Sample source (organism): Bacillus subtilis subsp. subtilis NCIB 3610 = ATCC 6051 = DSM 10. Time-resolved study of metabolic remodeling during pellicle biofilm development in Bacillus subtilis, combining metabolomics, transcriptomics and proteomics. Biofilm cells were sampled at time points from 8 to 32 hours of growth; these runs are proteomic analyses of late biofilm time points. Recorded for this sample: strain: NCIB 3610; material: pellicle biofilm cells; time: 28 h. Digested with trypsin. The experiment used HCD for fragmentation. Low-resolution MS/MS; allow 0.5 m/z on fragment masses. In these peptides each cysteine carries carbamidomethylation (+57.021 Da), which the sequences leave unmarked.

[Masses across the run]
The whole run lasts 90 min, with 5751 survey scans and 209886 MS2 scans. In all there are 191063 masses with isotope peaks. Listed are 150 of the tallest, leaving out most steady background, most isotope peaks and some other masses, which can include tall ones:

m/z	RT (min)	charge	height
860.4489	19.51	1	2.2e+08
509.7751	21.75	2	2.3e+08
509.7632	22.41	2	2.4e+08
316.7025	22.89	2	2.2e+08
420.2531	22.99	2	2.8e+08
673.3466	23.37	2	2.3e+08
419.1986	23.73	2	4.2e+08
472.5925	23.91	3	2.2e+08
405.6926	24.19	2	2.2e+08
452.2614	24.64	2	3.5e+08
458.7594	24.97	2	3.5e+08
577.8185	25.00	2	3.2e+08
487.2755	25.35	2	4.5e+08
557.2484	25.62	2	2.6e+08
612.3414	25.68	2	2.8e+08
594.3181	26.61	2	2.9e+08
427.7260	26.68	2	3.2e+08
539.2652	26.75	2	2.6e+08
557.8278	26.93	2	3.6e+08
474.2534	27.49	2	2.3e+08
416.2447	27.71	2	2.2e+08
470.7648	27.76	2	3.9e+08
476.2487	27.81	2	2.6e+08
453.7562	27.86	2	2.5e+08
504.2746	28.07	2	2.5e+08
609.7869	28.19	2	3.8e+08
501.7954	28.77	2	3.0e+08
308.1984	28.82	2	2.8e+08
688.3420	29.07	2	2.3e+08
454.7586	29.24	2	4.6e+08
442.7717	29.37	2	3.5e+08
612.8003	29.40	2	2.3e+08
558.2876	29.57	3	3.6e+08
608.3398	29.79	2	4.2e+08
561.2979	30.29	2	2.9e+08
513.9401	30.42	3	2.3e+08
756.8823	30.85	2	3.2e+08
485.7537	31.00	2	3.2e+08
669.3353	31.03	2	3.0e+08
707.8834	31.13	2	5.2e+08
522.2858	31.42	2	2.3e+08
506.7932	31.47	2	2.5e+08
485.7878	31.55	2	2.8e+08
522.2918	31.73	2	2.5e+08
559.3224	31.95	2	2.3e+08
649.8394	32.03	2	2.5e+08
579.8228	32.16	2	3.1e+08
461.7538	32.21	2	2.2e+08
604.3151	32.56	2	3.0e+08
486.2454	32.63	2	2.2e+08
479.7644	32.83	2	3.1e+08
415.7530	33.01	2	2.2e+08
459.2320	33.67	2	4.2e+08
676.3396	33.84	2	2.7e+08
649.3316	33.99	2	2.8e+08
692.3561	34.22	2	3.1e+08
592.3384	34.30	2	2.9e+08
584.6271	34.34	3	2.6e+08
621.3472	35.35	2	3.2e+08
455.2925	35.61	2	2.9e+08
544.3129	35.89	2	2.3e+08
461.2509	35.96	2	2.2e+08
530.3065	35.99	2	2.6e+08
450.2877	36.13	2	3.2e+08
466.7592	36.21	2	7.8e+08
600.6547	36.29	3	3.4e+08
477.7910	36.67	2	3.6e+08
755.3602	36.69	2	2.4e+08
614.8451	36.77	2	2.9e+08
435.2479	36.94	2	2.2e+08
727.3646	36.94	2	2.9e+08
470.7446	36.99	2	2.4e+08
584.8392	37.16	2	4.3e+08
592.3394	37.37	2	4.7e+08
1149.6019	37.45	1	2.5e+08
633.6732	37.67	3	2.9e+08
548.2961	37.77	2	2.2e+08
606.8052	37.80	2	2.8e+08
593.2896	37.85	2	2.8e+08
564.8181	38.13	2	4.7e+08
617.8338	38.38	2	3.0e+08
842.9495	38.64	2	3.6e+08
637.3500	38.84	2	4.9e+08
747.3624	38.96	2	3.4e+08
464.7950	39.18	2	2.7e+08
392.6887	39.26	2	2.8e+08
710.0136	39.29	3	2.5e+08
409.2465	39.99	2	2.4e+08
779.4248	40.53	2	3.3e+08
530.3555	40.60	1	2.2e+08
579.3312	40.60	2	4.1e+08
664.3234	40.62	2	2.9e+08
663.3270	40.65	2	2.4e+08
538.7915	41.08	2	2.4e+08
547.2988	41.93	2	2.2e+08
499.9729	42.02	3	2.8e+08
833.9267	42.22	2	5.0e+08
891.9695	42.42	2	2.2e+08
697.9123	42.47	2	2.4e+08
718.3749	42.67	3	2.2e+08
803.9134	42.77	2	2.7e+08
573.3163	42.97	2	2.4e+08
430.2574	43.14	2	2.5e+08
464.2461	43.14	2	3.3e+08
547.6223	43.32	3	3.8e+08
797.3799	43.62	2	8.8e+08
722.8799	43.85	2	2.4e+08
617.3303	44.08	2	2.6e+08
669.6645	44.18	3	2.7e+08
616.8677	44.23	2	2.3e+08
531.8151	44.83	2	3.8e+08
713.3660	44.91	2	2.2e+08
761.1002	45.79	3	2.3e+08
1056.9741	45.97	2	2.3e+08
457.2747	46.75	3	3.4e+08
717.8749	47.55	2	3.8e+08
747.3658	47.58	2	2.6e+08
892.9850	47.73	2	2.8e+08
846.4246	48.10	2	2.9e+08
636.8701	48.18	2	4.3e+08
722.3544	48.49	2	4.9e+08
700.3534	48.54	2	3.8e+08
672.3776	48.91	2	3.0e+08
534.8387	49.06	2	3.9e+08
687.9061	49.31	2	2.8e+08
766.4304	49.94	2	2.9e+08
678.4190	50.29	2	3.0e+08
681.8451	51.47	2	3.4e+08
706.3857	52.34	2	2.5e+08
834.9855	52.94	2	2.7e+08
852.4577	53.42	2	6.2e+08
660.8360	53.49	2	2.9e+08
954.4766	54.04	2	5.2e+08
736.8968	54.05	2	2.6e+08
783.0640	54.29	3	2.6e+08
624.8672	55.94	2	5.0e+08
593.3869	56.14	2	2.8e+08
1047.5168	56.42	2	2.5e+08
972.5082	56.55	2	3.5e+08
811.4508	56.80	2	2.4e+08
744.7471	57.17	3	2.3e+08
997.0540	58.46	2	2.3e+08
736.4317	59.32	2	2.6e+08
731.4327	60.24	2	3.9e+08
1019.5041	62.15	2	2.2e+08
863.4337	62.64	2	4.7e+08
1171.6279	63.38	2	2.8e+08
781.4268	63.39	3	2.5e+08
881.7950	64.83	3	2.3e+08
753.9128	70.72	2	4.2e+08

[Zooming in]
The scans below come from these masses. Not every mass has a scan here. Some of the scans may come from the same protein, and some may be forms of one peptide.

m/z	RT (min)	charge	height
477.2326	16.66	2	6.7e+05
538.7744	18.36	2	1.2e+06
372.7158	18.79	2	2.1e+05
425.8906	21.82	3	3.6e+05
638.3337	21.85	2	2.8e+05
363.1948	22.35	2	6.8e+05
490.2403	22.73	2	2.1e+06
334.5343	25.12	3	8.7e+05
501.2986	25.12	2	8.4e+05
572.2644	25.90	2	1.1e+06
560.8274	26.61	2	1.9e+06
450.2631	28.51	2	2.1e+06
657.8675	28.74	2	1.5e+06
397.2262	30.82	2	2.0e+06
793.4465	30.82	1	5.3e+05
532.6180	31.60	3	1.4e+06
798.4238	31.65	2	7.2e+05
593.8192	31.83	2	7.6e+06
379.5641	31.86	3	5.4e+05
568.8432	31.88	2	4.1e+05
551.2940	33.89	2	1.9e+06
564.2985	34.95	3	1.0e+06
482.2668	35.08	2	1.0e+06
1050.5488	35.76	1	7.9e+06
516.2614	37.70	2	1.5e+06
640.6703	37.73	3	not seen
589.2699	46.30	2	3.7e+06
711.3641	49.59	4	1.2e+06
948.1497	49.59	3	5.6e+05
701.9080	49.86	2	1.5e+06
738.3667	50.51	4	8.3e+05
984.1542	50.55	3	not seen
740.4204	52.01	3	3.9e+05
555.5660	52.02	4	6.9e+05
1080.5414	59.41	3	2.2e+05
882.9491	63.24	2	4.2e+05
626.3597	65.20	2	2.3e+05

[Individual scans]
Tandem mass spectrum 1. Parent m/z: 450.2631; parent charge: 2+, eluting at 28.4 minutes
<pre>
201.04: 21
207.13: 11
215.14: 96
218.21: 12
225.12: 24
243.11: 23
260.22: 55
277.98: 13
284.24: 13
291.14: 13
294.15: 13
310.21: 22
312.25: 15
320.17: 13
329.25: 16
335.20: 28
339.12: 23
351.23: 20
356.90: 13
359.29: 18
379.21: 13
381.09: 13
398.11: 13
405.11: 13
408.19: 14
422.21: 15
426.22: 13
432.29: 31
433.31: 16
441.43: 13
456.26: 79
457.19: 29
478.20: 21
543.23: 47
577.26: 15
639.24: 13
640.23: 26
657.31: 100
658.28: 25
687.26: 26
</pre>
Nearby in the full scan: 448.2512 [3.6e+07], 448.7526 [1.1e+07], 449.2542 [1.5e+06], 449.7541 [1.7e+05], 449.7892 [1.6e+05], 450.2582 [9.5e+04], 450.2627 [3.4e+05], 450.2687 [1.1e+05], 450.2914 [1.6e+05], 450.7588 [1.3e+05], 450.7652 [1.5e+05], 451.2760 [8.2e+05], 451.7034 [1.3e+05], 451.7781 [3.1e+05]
Putative IDs:
1. ELNSPVLK (0.99)
Matched peaks: a2 at 215.14, b2-H2O at 225.12, b2 at 243.11, y2 at 260.22, a3 or y6 2+ at 329.25, b3-H2O at 339.12, y3 at 359.29, b4-H2O at 426.22, prec-H2O 2+ at 441.43, y4 at 456.26, y4 13C at 457.19, y5 at 543.23, b6 at 640.23, y6 at 657.31, y6 13C at 658.28

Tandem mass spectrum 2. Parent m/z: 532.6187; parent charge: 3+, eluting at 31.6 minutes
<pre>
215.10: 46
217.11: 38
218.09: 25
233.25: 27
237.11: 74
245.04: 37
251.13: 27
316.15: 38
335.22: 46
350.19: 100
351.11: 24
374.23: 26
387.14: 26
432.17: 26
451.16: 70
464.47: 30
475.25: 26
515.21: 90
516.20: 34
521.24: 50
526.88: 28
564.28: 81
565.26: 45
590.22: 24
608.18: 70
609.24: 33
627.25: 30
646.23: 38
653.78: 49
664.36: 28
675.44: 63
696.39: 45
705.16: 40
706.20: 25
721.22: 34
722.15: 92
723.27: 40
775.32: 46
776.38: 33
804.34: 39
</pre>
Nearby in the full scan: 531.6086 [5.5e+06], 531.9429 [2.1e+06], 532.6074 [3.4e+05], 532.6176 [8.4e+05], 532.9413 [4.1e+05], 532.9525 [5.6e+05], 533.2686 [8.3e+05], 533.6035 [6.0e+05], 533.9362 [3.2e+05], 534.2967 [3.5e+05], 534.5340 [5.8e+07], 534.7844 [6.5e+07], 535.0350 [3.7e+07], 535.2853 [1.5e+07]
Putative IDs:
1. TIVHIPNVNSGESTK (0.99)
Matched peaks: b2 at 215.10, y3 at 335.22, b4 at 451.16, y5 at 521.24, prec-H2O 3+ at 526.88, b5 at 564.28, y6-H2O at 590.22, y6 at 608.18, y6 13C at 609.24, y7 at 722.15, y7 13C at 723.27, b7 at 775.32

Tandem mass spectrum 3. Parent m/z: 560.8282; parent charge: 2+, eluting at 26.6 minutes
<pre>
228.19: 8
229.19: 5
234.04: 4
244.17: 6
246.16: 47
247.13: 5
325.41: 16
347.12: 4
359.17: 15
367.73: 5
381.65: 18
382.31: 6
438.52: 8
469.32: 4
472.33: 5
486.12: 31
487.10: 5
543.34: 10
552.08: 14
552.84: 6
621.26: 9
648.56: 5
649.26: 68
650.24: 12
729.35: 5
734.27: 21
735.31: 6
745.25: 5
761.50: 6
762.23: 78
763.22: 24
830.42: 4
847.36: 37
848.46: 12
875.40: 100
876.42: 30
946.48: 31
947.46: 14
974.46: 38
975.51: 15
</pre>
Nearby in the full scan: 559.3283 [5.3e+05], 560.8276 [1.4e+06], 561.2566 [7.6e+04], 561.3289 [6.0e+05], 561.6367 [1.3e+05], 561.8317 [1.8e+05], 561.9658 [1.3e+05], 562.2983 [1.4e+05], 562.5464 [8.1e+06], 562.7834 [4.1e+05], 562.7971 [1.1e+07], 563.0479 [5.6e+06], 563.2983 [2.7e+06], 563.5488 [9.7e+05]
Putative IDs:
1. RNSQYLLVK (0.99)
Matched peaks: y2-H2O at 228.19, y2 at 246.16, b5 2+ at 325.41, y3 at 359.17, b6 2+ at 381.65, y6 2+ at 382.31, y4 at 472.33, b4 at 486.12, b4 13C at 487.10, prec-H2O 2+ at 552.08, a5 at 621.26, b5 at 649.26, b5 13C at 650.24, a6 at 734.27, b6-NH3 at 745.25, b6 at 762.23, b6 13C at 763.22, b7 at 875.40, b7 13C at 876.42, b8 at 974.46, b8 13C at 975.51

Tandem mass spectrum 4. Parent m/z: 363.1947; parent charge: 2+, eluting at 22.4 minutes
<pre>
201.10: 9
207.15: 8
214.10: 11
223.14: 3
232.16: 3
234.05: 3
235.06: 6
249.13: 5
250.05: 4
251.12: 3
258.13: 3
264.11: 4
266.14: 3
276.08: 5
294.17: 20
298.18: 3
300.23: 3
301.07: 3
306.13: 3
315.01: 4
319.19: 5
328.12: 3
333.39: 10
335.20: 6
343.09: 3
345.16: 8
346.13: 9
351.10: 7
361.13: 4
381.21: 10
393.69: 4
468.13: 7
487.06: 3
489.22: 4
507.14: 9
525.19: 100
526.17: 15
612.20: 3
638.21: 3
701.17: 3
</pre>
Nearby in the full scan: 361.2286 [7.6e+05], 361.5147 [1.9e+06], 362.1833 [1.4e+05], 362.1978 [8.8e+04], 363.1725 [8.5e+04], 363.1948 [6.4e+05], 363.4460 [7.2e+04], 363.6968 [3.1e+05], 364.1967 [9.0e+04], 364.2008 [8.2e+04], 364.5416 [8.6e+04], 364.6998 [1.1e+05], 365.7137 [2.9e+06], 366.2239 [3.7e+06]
Putative IDs:
1. SIGSSFK (0.98)
Matched peaks: b2 at 201.10, b3 at 258.13, y2 at 294.17, b4 at 345.16, y3 at 381.21, y4 at 468.13, y5-H2O at 507.14, y5 at 525.19, y5 13C at 526.17

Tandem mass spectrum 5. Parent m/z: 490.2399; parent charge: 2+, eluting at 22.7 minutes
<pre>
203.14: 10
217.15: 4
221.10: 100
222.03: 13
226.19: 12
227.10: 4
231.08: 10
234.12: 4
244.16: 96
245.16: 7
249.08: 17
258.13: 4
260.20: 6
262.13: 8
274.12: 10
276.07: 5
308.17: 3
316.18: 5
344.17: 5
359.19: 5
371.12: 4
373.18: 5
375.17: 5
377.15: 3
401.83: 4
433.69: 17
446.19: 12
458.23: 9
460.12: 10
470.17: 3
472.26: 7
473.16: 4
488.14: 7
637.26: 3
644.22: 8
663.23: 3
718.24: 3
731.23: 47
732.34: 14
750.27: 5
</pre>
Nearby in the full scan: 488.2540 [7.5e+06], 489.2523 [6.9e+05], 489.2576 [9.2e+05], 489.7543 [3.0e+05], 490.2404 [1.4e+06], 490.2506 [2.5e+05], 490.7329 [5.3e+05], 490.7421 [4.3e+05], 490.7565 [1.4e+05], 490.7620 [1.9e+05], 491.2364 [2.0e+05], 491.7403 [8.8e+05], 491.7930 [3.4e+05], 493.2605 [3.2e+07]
Putative IDs:
1. TFSGEVDPK (0.99)
Matched peaks: a2 at 221.10, y2-H2O at 226.19, b2-H2O at 231.08, y2 at 244.16, b2 at 249.08, a3 at 308.17, y3 at 359.19, b4-H2O at 375.17, y4 at 458.23, y6 at 644.22, b7-H2O at 718.24, y7 at 731.23, y7 13C at 732.34

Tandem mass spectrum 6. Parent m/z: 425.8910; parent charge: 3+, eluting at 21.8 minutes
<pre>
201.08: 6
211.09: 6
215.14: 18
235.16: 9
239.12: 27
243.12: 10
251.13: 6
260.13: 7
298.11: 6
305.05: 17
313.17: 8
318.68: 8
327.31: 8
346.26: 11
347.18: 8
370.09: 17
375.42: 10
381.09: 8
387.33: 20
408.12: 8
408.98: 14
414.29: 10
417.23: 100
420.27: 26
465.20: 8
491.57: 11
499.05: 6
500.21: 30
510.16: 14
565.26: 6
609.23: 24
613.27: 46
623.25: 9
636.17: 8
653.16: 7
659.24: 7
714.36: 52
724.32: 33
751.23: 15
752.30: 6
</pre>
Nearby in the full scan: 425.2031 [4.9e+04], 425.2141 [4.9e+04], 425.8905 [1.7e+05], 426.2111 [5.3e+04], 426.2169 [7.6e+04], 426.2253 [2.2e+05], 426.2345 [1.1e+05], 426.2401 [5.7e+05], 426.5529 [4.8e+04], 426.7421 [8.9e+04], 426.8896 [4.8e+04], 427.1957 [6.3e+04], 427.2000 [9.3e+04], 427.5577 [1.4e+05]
Putative IDs:
1. KEEEHLYSIK (0.99)
Matched peaks: y2-NH3 at 243.12, y2 at 260.13, b5 2+ at 327.31, b3-NH3 at 370.09, y6 2+ at 381.09, b7 2+ at 465.20, b4-NH3 at 499.05, y4 at 510.16, y5 at 623.25, b5-NH3 at 636.17, b5 at 653.16

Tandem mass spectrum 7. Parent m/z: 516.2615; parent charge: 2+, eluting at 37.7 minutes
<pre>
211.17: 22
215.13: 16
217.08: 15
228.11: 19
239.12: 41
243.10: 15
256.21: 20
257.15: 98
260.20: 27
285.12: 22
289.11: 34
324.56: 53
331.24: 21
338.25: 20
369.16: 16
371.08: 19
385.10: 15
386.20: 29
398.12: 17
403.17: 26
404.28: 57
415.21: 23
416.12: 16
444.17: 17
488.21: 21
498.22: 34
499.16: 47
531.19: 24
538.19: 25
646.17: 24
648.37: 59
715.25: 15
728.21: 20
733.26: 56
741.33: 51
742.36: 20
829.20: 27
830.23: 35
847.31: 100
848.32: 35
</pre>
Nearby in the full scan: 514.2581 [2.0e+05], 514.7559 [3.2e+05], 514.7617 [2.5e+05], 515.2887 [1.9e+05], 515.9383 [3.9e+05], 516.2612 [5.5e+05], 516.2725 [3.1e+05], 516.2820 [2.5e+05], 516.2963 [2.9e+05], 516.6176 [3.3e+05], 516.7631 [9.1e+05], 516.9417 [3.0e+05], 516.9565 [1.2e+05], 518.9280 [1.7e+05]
Putative IDs:
1. ALNSELFHT (0.99)
Matched peaks: y2 at 257.15, b4-NH3 at 369.16, b4 at 386.20, y3 at 404.28, y5 at 646.17, y6-H2O at 715.25, y6 at 733.26, y7 at 847.31, y7 13C at 848.32

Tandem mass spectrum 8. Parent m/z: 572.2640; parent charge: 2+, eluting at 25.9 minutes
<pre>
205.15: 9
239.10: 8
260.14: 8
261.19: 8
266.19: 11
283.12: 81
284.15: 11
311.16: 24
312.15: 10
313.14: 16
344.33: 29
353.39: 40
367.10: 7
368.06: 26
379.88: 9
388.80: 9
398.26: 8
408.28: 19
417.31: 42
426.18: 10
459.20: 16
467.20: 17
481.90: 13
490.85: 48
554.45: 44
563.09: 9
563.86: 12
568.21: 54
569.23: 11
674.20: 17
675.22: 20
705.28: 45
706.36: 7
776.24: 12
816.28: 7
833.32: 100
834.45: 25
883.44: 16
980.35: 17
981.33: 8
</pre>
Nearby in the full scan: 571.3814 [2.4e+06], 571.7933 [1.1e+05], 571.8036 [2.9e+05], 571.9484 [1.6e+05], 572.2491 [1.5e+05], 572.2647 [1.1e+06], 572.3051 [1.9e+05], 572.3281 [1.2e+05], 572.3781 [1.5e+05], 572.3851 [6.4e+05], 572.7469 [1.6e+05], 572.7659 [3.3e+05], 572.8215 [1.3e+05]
Putative IDs: no peptide assigned

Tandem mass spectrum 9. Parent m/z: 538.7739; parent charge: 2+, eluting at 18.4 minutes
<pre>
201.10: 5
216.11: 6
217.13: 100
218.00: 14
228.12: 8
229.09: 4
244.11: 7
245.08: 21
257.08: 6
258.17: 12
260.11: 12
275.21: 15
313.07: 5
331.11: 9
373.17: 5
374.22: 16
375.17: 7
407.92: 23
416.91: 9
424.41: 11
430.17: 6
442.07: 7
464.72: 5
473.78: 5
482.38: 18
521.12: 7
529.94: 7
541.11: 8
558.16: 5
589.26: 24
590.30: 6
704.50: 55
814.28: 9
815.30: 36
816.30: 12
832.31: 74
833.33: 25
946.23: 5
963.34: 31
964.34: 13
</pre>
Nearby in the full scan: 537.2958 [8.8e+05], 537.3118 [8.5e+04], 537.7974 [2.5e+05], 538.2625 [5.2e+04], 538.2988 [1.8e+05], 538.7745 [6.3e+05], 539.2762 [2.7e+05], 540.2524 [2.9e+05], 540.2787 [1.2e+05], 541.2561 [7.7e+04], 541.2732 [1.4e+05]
Putative IDs:
1. IMQDSQVQK (0.99)
Matched peaks: a2 at 217.13, b2 at 245.08, y2-H2O at 257.08, y2-NH3 at 258.17, y2 at 275.21, b3 at 373.17, y3 at 374.22, y7-H2O 2+ at 407.92, y7 2+ at 416.91, y8 2+ at 482.38, prec-H2O 2+ at 529.94, b5-NH3 at 558.16, y5 at 589.26, y5 13C at 590.30, y6 at 704.50, y7-H2O at 814.28, y7-NH3 at 815.30, y7-NH3 13C at 816.30, y7 at 832.31, y7 13C at 833.33, y8 at 963.34, y8 13C at 964.34

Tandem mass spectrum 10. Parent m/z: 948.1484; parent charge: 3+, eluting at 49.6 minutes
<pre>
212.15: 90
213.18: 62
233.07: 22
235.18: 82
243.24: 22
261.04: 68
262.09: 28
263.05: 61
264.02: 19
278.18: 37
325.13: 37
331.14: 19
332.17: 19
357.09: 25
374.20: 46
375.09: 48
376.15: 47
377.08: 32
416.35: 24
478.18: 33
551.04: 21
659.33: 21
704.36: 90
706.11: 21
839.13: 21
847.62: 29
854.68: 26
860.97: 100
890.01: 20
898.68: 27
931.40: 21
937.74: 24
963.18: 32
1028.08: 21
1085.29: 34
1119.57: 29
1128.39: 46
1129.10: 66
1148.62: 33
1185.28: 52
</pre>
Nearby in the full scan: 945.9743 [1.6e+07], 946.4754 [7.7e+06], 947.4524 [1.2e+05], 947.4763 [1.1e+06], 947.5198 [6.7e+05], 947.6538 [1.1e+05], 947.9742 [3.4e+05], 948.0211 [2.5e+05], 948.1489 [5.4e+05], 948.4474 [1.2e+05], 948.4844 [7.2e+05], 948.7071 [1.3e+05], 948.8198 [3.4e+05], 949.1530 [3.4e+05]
Putative IDs:
1. VYPNLSDEEIEEVRQHVVLDTVMK (0.90)
Matched peaks: a2 at 235.18, b2 at 263.05, y2 at 278.18, y4 at 478.18, y6 at 706.11, y22 3+ at 860.97, y15 2+ at 898.68, y16 2+ at 963.18, y18 2+ at 1085.29, y19-H2O 2+ at 1119.57, y19 2+ at 1128.39, y20 2+ at 1185.28

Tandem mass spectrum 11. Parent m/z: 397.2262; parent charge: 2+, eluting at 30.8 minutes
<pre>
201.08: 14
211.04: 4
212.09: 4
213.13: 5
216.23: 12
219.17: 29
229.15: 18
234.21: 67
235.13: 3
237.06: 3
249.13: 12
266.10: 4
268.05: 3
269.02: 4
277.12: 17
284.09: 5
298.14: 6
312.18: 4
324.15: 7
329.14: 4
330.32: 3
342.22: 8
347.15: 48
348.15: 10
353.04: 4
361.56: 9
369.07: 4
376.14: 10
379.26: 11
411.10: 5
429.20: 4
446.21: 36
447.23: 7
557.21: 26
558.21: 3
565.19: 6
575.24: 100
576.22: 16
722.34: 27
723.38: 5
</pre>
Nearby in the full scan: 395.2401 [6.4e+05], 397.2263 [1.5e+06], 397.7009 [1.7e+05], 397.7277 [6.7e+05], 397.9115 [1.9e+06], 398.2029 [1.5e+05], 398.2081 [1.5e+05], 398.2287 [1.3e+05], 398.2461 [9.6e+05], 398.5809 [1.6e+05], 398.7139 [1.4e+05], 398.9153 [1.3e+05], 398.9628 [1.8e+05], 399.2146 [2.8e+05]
Putative IDs:
1. AFEVLSK (0.99)
Matched peaks: b2-H2O at 201.08, b2 at 219.17, y2 at 234.21, y3-H2O at 329.14, y3 at 347.15, b3 at 348.15, y6 2+ at 361.56, y4 at 446.21, b4 at 447.23, y5-H2O at 557.21, y5 at 575.24, y5 13C at 576.22, y6 at 722.34, y6 13C at 723.38

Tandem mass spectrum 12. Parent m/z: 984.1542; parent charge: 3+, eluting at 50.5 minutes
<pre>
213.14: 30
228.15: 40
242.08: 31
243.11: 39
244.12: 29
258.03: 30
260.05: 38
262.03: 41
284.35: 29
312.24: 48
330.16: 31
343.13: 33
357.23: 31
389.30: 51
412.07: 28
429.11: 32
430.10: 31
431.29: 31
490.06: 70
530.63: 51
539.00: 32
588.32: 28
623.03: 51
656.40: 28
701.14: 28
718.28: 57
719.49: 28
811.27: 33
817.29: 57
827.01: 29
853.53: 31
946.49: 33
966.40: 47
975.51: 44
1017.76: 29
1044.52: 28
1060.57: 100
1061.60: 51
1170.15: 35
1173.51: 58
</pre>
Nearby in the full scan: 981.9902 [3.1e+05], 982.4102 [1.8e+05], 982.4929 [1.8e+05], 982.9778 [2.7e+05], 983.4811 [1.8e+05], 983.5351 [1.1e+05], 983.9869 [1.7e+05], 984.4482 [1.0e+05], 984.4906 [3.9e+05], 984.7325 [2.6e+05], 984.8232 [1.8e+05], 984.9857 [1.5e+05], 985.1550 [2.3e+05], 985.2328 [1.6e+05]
Putative IDs:
1. GFGIGYHFYQGQYTSAINEVLDTNKK (0.90)
Matched peaks: y2-NH3 at 258.03, b3 at 262.03, y3 at 389.30, y4 at 490.06, y5-NH3 or y16-H2O 3+ at 588.32, y6-NH3 at 701.14, y6 at 718.28, y7 at 817.29, y8 at 946.49, y9 at 1060.57, y9 13C at 1061.60, y10 at 1173.51

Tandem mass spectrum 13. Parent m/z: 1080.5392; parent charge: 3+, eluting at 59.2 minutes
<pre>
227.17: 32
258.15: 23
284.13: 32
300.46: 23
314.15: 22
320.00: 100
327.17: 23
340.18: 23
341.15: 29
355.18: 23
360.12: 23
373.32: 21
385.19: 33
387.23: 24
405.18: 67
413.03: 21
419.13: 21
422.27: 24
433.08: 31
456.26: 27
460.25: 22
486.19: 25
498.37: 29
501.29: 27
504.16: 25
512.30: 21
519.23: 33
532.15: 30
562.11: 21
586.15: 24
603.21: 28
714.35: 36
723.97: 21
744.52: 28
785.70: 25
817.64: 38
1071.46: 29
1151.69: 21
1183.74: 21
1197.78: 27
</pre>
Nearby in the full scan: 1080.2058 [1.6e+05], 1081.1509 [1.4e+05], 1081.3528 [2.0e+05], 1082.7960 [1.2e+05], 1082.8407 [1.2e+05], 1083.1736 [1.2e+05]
Putative IDs:
1. VIKLGSDMTSVVGSASTIDAPFMFEDSGLHK (0.40)
Matched peaks: y2 at 284.13, b3 at 341.15, y9 2+ at 532.15, b15-H2O 2+ at 714.35, b17 2+ at 817.64

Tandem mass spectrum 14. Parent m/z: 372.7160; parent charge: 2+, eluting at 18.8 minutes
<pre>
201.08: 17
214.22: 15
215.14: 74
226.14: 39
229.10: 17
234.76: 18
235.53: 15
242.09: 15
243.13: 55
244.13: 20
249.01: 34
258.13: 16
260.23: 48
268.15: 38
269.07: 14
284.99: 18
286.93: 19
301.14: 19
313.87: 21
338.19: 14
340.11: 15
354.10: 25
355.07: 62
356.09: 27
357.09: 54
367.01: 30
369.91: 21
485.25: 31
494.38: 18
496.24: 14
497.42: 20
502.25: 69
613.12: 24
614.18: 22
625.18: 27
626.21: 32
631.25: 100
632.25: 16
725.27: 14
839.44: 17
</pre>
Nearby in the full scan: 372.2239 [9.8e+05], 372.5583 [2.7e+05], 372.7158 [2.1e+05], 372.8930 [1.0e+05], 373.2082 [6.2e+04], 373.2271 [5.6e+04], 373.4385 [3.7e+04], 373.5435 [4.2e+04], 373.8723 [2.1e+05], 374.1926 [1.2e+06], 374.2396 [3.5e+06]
Putative IDs:
1. LENAGLK (0.60)
Matched peaks: a2 at 215.14, y2-H2O at 242.09, b2 at 243.13, y2 at 260.23, b3-NH3 at 340.11, b3 at 357.09, b5 at 485.25, y5 at 502.25, y6 at 631.25, y6 13C at 632.25

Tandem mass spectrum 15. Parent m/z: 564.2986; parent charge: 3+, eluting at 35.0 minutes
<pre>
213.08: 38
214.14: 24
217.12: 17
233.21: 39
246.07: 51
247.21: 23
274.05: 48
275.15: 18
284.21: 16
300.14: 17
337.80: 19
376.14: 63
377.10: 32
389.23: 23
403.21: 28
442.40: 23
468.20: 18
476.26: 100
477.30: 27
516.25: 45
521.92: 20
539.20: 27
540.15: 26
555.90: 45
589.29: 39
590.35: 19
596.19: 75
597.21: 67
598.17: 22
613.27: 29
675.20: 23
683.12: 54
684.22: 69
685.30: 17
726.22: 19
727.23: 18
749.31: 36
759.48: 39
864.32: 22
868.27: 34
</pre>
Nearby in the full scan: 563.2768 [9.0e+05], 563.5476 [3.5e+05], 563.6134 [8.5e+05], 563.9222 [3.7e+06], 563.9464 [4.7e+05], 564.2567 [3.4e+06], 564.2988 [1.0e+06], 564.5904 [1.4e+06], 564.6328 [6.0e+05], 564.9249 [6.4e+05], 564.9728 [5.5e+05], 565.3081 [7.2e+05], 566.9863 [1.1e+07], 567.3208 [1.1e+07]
Putative IDs:
1. KLENAGLTDCISTIR (0.99)
Matched peaks: y3 at 389.23, b4-NH3 at 468.20, y4 at 476.26, y4 13C at 477.30, b5-NH3 at 539.20, y5 at 589.29, y5 13C at 590.35, b6 at 613.27, b7 at 726.22, y6 at 749.31, y7 at 864.32

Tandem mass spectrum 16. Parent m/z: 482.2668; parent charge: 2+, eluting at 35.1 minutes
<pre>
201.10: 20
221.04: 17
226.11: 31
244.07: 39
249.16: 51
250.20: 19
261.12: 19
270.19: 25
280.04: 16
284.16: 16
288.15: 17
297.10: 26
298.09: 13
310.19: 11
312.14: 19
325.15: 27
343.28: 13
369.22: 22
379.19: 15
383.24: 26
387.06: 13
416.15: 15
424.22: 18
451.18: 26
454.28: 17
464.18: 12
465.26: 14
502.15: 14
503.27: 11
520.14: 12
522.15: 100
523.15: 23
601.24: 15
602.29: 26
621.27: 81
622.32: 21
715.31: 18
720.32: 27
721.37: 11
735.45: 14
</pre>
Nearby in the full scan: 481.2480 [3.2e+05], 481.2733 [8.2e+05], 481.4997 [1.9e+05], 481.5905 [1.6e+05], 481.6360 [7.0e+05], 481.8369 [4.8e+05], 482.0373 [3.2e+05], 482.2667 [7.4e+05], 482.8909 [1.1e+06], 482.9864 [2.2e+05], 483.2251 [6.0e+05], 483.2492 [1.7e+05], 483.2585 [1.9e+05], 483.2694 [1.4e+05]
Putative IDs:
1. ENVVAYLR (0.99)
Matched peaks: b2-H2O at 226.11, b2 at 244.07, y2 at 288.15, b3-H2O at 325.15, b4-H2O at 424.22, y3 at 451.18, y4 at 522.15, y4 13C at 523.15, y5 at 621.27, y5 13C at 622.32, y6 at 720.32, y6 13C at 721.37

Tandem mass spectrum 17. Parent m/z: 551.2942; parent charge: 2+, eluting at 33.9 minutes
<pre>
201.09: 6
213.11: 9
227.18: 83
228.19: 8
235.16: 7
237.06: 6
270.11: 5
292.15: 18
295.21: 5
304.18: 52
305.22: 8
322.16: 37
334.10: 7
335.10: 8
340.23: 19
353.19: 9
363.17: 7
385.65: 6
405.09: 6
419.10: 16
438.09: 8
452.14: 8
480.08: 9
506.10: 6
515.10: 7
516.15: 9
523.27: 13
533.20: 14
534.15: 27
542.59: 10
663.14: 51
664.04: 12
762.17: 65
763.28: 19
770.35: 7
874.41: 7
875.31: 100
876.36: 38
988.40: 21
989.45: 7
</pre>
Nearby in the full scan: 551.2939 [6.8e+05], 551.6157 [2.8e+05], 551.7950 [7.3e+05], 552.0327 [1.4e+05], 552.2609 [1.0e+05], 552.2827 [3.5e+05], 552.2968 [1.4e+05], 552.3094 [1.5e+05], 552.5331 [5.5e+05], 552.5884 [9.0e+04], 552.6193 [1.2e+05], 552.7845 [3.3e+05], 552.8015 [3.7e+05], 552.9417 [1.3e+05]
Putative IDs:
1. ILLVEDDER (0.99)
Matched peaks: b2 at 227.18, y2 at 304.18, b3-H2O at 322.16, b3 at 340.23, y3 at 419.10, y7 2+ at 438.09, y4-H2O at 516.15, y4 at 534.15, y5 at 663.14, y5 13C at 664.04, y6 at 762.17, y6 13C at 763.28, a7 at 770.35, y7 at 875.31, y7 13C at 876.36, y8 at 988.40, y8 13C at 989.45

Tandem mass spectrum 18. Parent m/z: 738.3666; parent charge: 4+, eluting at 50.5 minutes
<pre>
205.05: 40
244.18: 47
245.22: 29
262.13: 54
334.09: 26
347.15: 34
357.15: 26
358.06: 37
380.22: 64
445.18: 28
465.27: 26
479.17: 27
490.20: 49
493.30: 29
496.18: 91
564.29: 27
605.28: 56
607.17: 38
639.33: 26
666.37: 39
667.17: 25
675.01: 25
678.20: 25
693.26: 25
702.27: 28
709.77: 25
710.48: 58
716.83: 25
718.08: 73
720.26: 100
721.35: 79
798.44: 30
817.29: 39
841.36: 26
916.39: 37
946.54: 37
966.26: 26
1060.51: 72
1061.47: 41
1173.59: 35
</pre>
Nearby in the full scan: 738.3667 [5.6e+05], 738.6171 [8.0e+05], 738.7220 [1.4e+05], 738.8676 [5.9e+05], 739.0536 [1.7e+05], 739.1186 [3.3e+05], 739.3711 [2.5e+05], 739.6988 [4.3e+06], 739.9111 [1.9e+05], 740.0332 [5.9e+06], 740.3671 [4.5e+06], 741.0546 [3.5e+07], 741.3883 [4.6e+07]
The same neutral mass as scan 12, in a different charge state and at about the same time. The peaks in common include that scan's b3, y4, y7, y8, y9 and y10.
Putative IDs:
1. GFGIGYHFYQGQYTSAINEVLDTNKK (0.90)
Matched peaks: b2 at 205.05, b3 at 262.13, b4-H2O at 357.15, y4 at 490.20, y5 at 605.28, y12 2+ at 666.37, b12 2+ at 678.20, y13 2+ at 716.83, y14 2+ at 798.44, y7 at 817.29, y24 3+ at 916.39, y8 at 946.54, y9 at 1060.51, y9 13C at 1061.47, y10 at 1173.59

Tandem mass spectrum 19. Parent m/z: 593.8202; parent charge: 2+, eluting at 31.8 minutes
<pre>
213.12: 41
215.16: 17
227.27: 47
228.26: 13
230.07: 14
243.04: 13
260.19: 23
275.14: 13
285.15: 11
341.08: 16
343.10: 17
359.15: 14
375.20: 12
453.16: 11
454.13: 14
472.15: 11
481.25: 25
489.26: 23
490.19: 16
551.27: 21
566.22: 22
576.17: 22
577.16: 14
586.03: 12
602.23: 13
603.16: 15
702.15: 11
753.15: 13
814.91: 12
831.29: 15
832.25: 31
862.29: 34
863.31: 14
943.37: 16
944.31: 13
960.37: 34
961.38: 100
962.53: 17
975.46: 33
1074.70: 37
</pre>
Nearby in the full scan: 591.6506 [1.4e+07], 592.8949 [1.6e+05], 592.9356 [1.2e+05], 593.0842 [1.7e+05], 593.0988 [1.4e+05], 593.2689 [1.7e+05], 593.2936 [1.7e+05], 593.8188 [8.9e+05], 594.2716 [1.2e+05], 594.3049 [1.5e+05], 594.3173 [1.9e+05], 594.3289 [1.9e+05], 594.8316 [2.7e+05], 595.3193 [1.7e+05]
Putative IDs:
1. IIENDINDLK (0.99)
Matched peaks: b2 at 227.27, y2 at 260.19, y6 2+ at 359.15, y3 at 375.20, b4-NH3 at 453.16, y4 at 489.26, y5 at 602.23, y7 at 831.29, y8-NH3 at 943.37, y8 at 960.37

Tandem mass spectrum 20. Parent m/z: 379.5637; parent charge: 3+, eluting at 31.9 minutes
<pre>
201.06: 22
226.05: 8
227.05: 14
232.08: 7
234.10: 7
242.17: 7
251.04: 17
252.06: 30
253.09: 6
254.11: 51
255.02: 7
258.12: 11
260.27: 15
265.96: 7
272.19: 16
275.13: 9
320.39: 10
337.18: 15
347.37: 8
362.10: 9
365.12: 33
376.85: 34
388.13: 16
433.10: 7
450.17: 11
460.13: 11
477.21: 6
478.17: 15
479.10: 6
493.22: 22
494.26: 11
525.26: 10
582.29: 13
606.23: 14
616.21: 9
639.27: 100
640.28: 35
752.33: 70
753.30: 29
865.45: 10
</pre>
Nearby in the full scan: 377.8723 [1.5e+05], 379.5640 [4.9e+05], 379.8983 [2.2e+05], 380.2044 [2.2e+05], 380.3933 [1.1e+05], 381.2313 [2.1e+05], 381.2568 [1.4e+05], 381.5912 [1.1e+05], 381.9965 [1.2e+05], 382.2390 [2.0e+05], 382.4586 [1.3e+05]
Putative IDs:
1. IASLLGGHLQK (0.99)
Matched peaks: b3-H2O at 254.11, y2-NH3 at 258.12, b3 at 272.19, y2 at 275.13, y6 2+ at 320.39, y7 2+ at 376.85, y3 at 388.13, y8 2+ at 433.10, y9 2+ at 477.21, y4 at 525.26, y5 at 582.29, y6 at 639.27, y6 13C at 640.28, y7 at 752.33, y7 13C at 753.30, y8 at 865.45

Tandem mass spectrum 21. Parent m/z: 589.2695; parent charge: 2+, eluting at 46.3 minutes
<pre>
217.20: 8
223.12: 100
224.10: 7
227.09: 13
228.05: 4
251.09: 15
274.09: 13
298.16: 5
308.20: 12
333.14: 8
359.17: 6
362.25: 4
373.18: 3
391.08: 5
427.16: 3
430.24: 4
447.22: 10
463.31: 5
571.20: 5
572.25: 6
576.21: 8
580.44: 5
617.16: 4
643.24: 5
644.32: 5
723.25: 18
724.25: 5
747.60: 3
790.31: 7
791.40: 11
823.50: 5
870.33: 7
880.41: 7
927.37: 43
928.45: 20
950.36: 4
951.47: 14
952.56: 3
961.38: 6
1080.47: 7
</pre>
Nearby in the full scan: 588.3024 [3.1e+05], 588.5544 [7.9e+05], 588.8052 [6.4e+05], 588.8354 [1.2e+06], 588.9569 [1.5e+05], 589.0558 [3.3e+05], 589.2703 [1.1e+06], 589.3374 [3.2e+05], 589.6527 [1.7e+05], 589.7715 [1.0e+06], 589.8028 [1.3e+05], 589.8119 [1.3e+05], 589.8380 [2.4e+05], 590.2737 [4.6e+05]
Putative IDs:
1. SYGFFENWK (0.99)
Matched peaks: a2 at 223.12, b2 at 251.09, b3 at 308.20, y2 at 333.14, y5 2+ at 362.25, y3-NH3 at 430.24, y3 at 447.22, y4 at 576.21, y5 at 723.25, y5 13C at 724.25, y6 at 870.33, y7 at 927.37, y7 13C at 928.45

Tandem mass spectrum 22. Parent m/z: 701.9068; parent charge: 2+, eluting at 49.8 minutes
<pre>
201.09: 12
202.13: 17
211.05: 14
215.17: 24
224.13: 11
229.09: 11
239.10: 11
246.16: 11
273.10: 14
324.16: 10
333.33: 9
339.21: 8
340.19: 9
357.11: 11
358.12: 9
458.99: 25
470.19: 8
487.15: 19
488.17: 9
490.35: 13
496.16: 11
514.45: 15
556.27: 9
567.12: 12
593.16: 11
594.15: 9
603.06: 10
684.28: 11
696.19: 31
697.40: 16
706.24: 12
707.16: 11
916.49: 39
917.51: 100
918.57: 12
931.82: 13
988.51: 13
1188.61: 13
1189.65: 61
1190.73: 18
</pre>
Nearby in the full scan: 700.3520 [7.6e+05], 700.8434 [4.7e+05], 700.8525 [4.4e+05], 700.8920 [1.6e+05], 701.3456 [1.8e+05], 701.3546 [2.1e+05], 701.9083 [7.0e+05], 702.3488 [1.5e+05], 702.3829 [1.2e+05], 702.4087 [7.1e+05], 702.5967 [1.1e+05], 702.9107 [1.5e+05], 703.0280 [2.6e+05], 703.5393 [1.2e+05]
Putative IDs:
1. TISNAPIIFISAR (0.99)
Matched peaks: b2 at 215.17, y2-NH3 at 229.09, y2 at 246.16, y3 at 333.33, b5-NH3 at 470.19, b5 at 487.15, a6 at 556.27, b6-NH3 at 567.12, y5 at 593.16, y6 at 706.24, y8 at 916.49, y11 at 1188.61

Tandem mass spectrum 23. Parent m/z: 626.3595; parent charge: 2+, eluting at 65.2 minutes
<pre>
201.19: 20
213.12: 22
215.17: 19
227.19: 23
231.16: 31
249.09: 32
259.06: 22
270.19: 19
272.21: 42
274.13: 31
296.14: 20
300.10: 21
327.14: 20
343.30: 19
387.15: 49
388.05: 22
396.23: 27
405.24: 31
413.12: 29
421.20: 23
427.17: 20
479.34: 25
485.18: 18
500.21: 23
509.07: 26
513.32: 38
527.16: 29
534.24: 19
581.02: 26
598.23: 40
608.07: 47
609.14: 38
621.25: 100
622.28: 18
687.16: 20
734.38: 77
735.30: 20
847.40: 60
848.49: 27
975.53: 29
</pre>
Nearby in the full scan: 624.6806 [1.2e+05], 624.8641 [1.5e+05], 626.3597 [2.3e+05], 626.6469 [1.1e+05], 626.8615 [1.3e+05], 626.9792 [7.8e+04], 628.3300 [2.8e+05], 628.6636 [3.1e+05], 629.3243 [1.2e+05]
Putative IDs:
1. EFQLLSIFVR (0.99)
Matched peaks: a2 at 249.09, b2-H2O at 259.06, y2 at 274.13, b3-H2O at 387.15, b3 at 405.24, y3 at 421.20, b4-H2O at 500.21, y4 at 534.24, y5 at 621.25, y5 13C at 622.28, y6 at 734.38, y6 13C at 735.30, y7 at 847.40, y7 13C at 848.49, y8 at 975.53

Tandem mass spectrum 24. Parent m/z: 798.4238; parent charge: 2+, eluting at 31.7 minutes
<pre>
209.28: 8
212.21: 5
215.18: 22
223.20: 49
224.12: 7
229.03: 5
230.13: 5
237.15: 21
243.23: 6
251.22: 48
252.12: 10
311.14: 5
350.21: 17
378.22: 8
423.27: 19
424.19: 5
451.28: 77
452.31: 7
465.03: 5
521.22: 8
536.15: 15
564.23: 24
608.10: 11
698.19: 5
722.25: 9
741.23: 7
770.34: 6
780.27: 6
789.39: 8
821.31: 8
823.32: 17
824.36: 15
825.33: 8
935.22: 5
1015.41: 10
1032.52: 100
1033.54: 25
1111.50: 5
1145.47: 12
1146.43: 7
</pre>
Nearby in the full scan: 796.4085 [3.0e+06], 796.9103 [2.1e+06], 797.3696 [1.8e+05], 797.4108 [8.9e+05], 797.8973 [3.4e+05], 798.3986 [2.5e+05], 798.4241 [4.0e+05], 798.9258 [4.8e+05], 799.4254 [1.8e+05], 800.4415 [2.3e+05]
The same neutral mass as scan 2, in a different charge state and at about the same time. The peaks in common include scan 2's b2, b4, b5, y5, y6 and y7.
Putative IDs:
1. TIVHIPNVNSGESTK (0.99)
Matched peaks: b2 at 215.18, y2-H2O at 230.13, a4 at 423.27, b4 at 451.28, b4 13C at 452.31, y5 at 521.22, b5 at 564.23, y6 at 608.10, y7 at 722.25, prec-H2O 2+ at 789.39, y8 at 821.31, y9 at 935.22, y10-NH3 at 1015.41, y10 at 1032.52, y10 13C at 1033.54, y11 at 1145.47, y11 13C at 1146.43

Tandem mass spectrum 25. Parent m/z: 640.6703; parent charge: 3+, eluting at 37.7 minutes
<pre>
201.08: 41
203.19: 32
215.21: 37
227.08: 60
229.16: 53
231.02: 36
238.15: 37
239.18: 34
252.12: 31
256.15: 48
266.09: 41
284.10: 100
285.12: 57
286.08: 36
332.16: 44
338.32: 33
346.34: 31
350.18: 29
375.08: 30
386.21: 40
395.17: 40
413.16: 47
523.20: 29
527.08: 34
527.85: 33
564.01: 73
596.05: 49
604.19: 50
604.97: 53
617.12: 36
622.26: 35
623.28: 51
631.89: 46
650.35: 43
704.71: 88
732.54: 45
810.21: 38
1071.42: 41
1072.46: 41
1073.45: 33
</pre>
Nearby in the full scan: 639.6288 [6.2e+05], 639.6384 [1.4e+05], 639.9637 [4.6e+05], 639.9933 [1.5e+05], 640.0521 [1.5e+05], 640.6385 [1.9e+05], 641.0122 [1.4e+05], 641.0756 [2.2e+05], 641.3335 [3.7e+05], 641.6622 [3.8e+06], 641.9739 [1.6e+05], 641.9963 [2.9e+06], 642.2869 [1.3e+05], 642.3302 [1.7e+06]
Putative IDs:
1. TEPEFAIGQTAHLIQHK (0.90)
Matched peaks: a2 at 203.19, b2 at 231.02, y2-H2O at 266.09, y2 at 284.10, b5 at 604.19, y11 2+ at 623.28, y13 2+ at 732.54

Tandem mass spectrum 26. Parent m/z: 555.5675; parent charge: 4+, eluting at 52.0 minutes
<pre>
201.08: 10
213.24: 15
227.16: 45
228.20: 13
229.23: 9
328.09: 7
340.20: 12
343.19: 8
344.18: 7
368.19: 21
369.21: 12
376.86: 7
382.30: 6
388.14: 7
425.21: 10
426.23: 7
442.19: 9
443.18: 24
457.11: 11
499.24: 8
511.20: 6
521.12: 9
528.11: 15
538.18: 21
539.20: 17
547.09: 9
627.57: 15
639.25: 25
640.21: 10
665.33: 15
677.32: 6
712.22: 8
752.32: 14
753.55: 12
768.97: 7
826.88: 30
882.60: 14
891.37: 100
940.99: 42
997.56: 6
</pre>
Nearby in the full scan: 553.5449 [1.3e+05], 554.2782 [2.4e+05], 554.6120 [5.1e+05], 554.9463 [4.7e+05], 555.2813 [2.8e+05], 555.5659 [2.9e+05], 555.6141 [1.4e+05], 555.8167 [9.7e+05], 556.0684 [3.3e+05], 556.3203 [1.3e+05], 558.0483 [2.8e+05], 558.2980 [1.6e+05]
Relative to scan 20, this peptide measures about 1082.57 Da heavier. The peaks in common include that scan's y3, y6, y7 and y7 2+.
Putative IDs:
1. ILLVEDDERIASLLGGHLQK (0.90)
Matched peaks: b2 at 227.16, b3 at 340.20, y7 2+ at 376.86, y3 at 388.14, y17 3+ at 627.57, y6 at 639.25, y6 13C at 640.21, b6-H2O or y18 3+ at 665.33, y7 at 752.32, y14 2+ at 768.97, y15 2+ at 826.88, y16 2+ at 891.37, y17 2+ at 940.99

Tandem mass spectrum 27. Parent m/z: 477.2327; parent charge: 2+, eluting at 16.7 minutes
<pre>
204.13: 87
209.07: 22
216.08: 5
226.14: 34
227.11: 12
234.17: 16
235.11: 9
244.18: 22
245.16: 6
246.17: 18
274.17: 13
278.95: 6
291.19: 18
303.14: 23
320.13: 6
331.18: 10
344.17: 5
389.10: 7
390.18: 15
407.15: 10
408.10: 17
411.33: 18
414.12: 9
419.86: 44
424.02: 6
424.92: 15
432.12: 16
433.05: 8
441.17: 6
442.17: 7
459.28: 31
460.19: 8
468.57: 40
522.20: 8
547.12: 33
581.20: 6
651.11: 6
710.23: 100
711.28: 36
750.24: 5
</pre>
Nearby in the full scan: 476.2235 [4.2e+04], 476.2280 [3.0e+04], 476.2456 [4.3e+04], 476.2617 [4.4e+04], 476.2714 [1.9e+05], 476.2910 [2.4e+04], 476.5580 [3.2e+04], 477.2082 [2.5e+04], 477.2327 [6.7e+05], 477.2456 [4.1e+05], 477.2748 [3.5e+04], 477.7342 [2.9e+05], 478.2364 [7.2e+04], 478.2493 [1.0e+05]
Putative IDs:
1. DKYDEVGK (0.99)
Matched peaks: y2 at 204.13, a2 at 216.08, b2-H2O at 226.14, b2 at 244.18, y5 2+ at 274.17, y3 at 303.14, b3-H2O at 389.10, b3-NH3 at 390.18, b3 at 407.15, y4-H2O at 414.12, y7 2+ at 419.86, y4 at 432.12, prec-H2O 2+ at 468.57, b4 at 522.20, y5 at 547.12, b5 at 651.11, y6 at 710.23, y6 13C at 711.28, b6 at 750.24

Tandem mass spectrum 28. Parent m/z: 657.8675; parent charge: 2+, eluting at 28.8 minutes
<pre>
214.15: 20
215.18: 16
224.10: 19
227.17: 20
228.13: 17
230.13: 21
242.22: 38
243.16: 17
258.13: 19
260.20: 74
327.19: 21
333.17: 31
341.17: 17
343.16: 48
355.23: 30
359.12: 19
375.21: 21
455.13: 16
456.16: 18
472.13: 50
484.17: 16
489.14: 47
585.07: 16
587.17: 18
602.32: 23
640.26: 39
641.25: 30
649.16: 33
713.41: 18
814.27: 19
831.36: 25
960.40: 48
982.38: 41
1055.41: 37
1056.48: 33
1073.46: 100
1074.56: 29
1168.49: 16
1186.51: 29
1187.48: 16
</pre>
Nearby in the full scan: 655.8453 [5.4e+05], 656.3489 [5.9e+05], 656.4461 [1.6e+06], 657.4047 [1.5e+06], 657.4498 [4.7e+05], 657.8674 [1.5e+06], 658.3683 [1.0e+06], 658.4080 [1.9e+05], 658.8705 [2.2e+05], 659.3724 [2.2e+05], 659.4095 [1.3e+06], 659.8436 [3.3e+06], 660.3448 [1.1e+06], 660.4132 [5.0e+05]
Relative to scan 19, the neutral mass is about 128.09 Da heavier. The peaks in common include that scan's y2, y3, y4, y5, y6 2+, y7 and y8. Shifted by that mass: scan 19's b2 to 355.23 (b3 here).
Putative IDs:
1. KIIENDINDLK (0.99)
Matched peaks: a2 at 214.15, b2-H2O at 224.10, b2 at 242.22, y2 at 260.20, a3 at 327.19, b3 at 355.23, y6 2+ at 359.12, y3 at 375.21, a4 at 456.16, b4 at 484.17, y4 at 489.14, y5 at 602.32, prec-H2O 2+ at 649.16, b6 at 713.41, y7-NH3 at 814.27, y7 at 831.36, y8 at 960.40, b9 at 1055.41, y9 at 1073.46, y9 13C at 1074.56, b10 at 1168.49, y10 at 1186.51, y10 13C at 1187.48

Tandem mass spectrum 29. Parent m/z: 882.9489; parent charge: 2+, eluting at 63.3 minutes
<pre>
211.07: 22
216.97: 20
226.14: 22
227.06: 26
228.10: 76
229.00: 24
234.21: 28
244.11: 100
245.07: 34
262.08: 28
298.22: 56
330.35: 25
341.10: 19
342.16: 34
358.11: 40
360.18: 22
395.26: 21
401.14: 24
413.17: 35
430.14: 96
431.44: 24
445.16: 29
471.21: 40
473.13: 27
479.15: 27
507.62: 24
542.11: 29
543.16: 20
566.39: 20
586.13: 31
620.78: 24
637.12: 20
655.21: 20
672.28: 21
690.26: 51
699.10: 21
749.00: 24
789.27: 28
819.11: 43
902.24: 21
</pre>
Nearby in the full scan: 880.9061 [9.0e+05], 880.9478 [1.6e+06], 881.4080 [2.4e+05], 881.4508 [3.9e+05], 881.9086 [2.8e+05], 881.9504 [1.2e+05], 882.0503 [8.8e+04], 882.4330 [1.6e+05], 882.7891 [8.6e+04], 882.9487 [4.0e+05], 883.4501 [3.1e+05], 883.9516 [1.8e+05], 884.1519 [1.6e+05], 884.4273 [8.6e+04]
Putative IDs:
1. INFDEDELVFIWPK (0.99)
Matched peaks: b2-NH3 at 211.07, y2-H2O at 226.14, y2-NH3 at 227.06, b2 at 228.10, y2 at 244.11, b3-NH3 at 358.11, y3-NH3 at 413.17, y3 at 430.14, b4-NH3 at 473.13, y5-H2O at 672.28, y5 at 690.26, y6 at 789.27

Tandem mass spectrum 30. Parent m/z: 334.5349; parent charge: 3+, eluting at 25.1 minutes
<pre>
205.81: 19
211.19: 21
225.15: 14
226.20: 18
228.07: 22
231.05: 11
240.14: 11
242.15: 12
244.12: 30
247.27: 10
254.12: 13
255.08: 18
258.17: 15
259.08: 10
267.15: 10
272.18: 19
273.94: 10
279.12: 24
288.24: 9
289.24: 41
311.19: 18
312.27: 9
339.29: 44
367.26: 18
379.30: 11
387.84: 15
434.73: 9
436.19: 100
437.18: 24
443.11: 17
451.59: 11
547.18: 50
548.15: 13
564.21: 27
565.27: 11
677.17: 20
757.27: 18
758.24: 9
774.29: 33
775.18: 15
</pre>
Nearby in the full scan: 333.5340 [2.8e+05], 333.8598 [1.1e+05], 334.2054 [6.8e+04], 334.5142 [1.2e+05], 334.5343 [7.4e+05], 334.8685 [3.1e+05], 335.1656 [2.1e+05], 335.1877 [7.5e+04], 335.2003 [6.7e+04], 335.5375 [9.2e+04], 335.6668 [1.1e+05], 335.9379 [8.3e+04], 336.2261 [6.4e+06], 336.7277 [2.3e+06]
Putative IDs:
1. VKPLQFNR (0.99)
Matched peaks: b2 at 228.07, y2 at 289.24, y5 2+ at 339.29, y6 2+ at 387.84, y3 at 436.19, y3 13C at 437.18, y7 2+ at 451.59, y4-NH3 at 547.18, y4-NH3 13C at 548.15, y4 at 564.21, y4 13C at 565.27, y6 at 774.29, y6 13C at 775.18

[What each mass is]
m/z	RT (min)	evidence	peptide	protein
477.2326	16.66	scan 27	DKYDEVGK	yeeB
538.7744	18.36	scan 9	IMQDSQVQK	yeeB
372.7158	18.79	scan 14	LENAGLK (uncertain)	a variant or close relative of yvcP, if the peptide is right
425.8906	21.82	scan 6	KEEEHLYSIK	ymaE
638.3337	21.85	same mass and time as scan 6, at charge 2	KEEEHLYSIK	ymaE
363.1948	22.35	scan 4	SIGSSFK	yeeB
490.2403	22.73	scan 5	TFSGEVDPK	yeeB
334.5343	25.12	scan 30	VKPLQFNR	ymaE
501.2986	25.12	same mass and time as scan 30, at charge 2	VKPLQFNR	ymaE
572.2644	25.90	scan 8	unassigned	-
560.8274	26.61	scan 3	RNSQYLLVK	yeeB
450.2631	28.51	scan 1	ELNSPVLK	yeeB
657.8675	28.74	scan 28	KIIENDINDLK	yeeB
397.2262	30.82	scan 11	AFEVLSK	yeeB
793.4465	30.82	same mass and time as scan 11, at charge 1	AFEVLSK	yeeB
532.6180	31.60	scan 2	TIVHIPNVNSGESTK	yeeB
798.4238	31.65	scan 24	TIVHIPNVNSGESTK	yeeB
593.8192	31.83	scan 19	IIENDINDLK	yeeB
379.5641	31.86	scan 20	IASLLGGHLQK	yvcP
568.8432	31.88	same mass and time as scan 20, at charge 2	IASLLGGHLQK	yvcP
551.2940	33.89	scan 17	ILLVEDDER	yvcP
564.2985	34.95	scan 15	KLENAGLTDCISTIR	yvcP
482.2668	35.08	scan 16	ENVVAYLR	yeeB
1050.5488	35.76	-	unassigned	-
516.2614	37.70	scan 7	ALNSELFHT	ymaE
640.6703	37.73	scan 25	TEPEFAIGQTAHLIQHK	ymaE
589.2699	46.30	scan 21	SYGFFENWK	yeeB
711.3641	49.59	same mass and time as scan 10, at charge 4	VYPNLSDEEIEEVRQHVVLDTVMK	yeeB
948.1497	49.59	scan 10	VYPNLSDEEIEEVRQHVVLDTVMK	yeeB
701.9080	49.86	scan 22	TISNAPIIFISAR	yvcP
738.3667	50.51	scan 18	GFGIGYHFYQGQYTSAINEVLDTNKK	yeeB
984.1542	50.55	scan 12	GFGIGYHFYQGQYTSAINEVLDTNKK	yeeB
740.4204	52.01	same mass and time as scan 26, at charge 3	ILLVEDDERIASLLGGHLQK	yvcP
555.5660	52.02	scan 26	ILLVEDDERIASLLGGHLQK	yvcP
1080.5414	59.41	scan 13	VIKLGSDMTSVVGSASTIDAPFMFEDSGLHK (only a guess)	Endo-1,4-beta-xylanase D (A0A0D1L3A3), if the peptide is right
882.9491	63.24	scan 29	INFDEDELVFIWPK	yeeB
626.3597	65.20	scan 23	EFQLLSIFVR	yvcP

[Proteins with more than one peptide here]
- Scans 1, 2, 3, 4, 5, 9, 10, 11, 12, 16, 18, 19, 21, 24, 27, 28 and 29: 15 peptides of Putative ATP-dependent helicase YeeB (yeeB, O34469). These scans cover residues 34-42, 77-83, 89-97, 225-273, 315-322, 454-464, 467-484, 498-521, 560-574 and 585-598 of its 599 residues.
- Scans 6, 7, 25 and 30: 4 peptides of Uncharacterized protein YmaE (ymaE, O31787). These scans cover residues 58-84, 232-239 and 266-274 of its 274 residues.
- Scans 15, 17, 20, 22, 23 and 26: 6 peptides of Uncharacterized transcriptional regulatory protein YvcP (yvcP, O06978). These scans cover residues 4-23, 69-81, 161-170 and 207-221 of its 237 residues. Scan 14 may belong here too.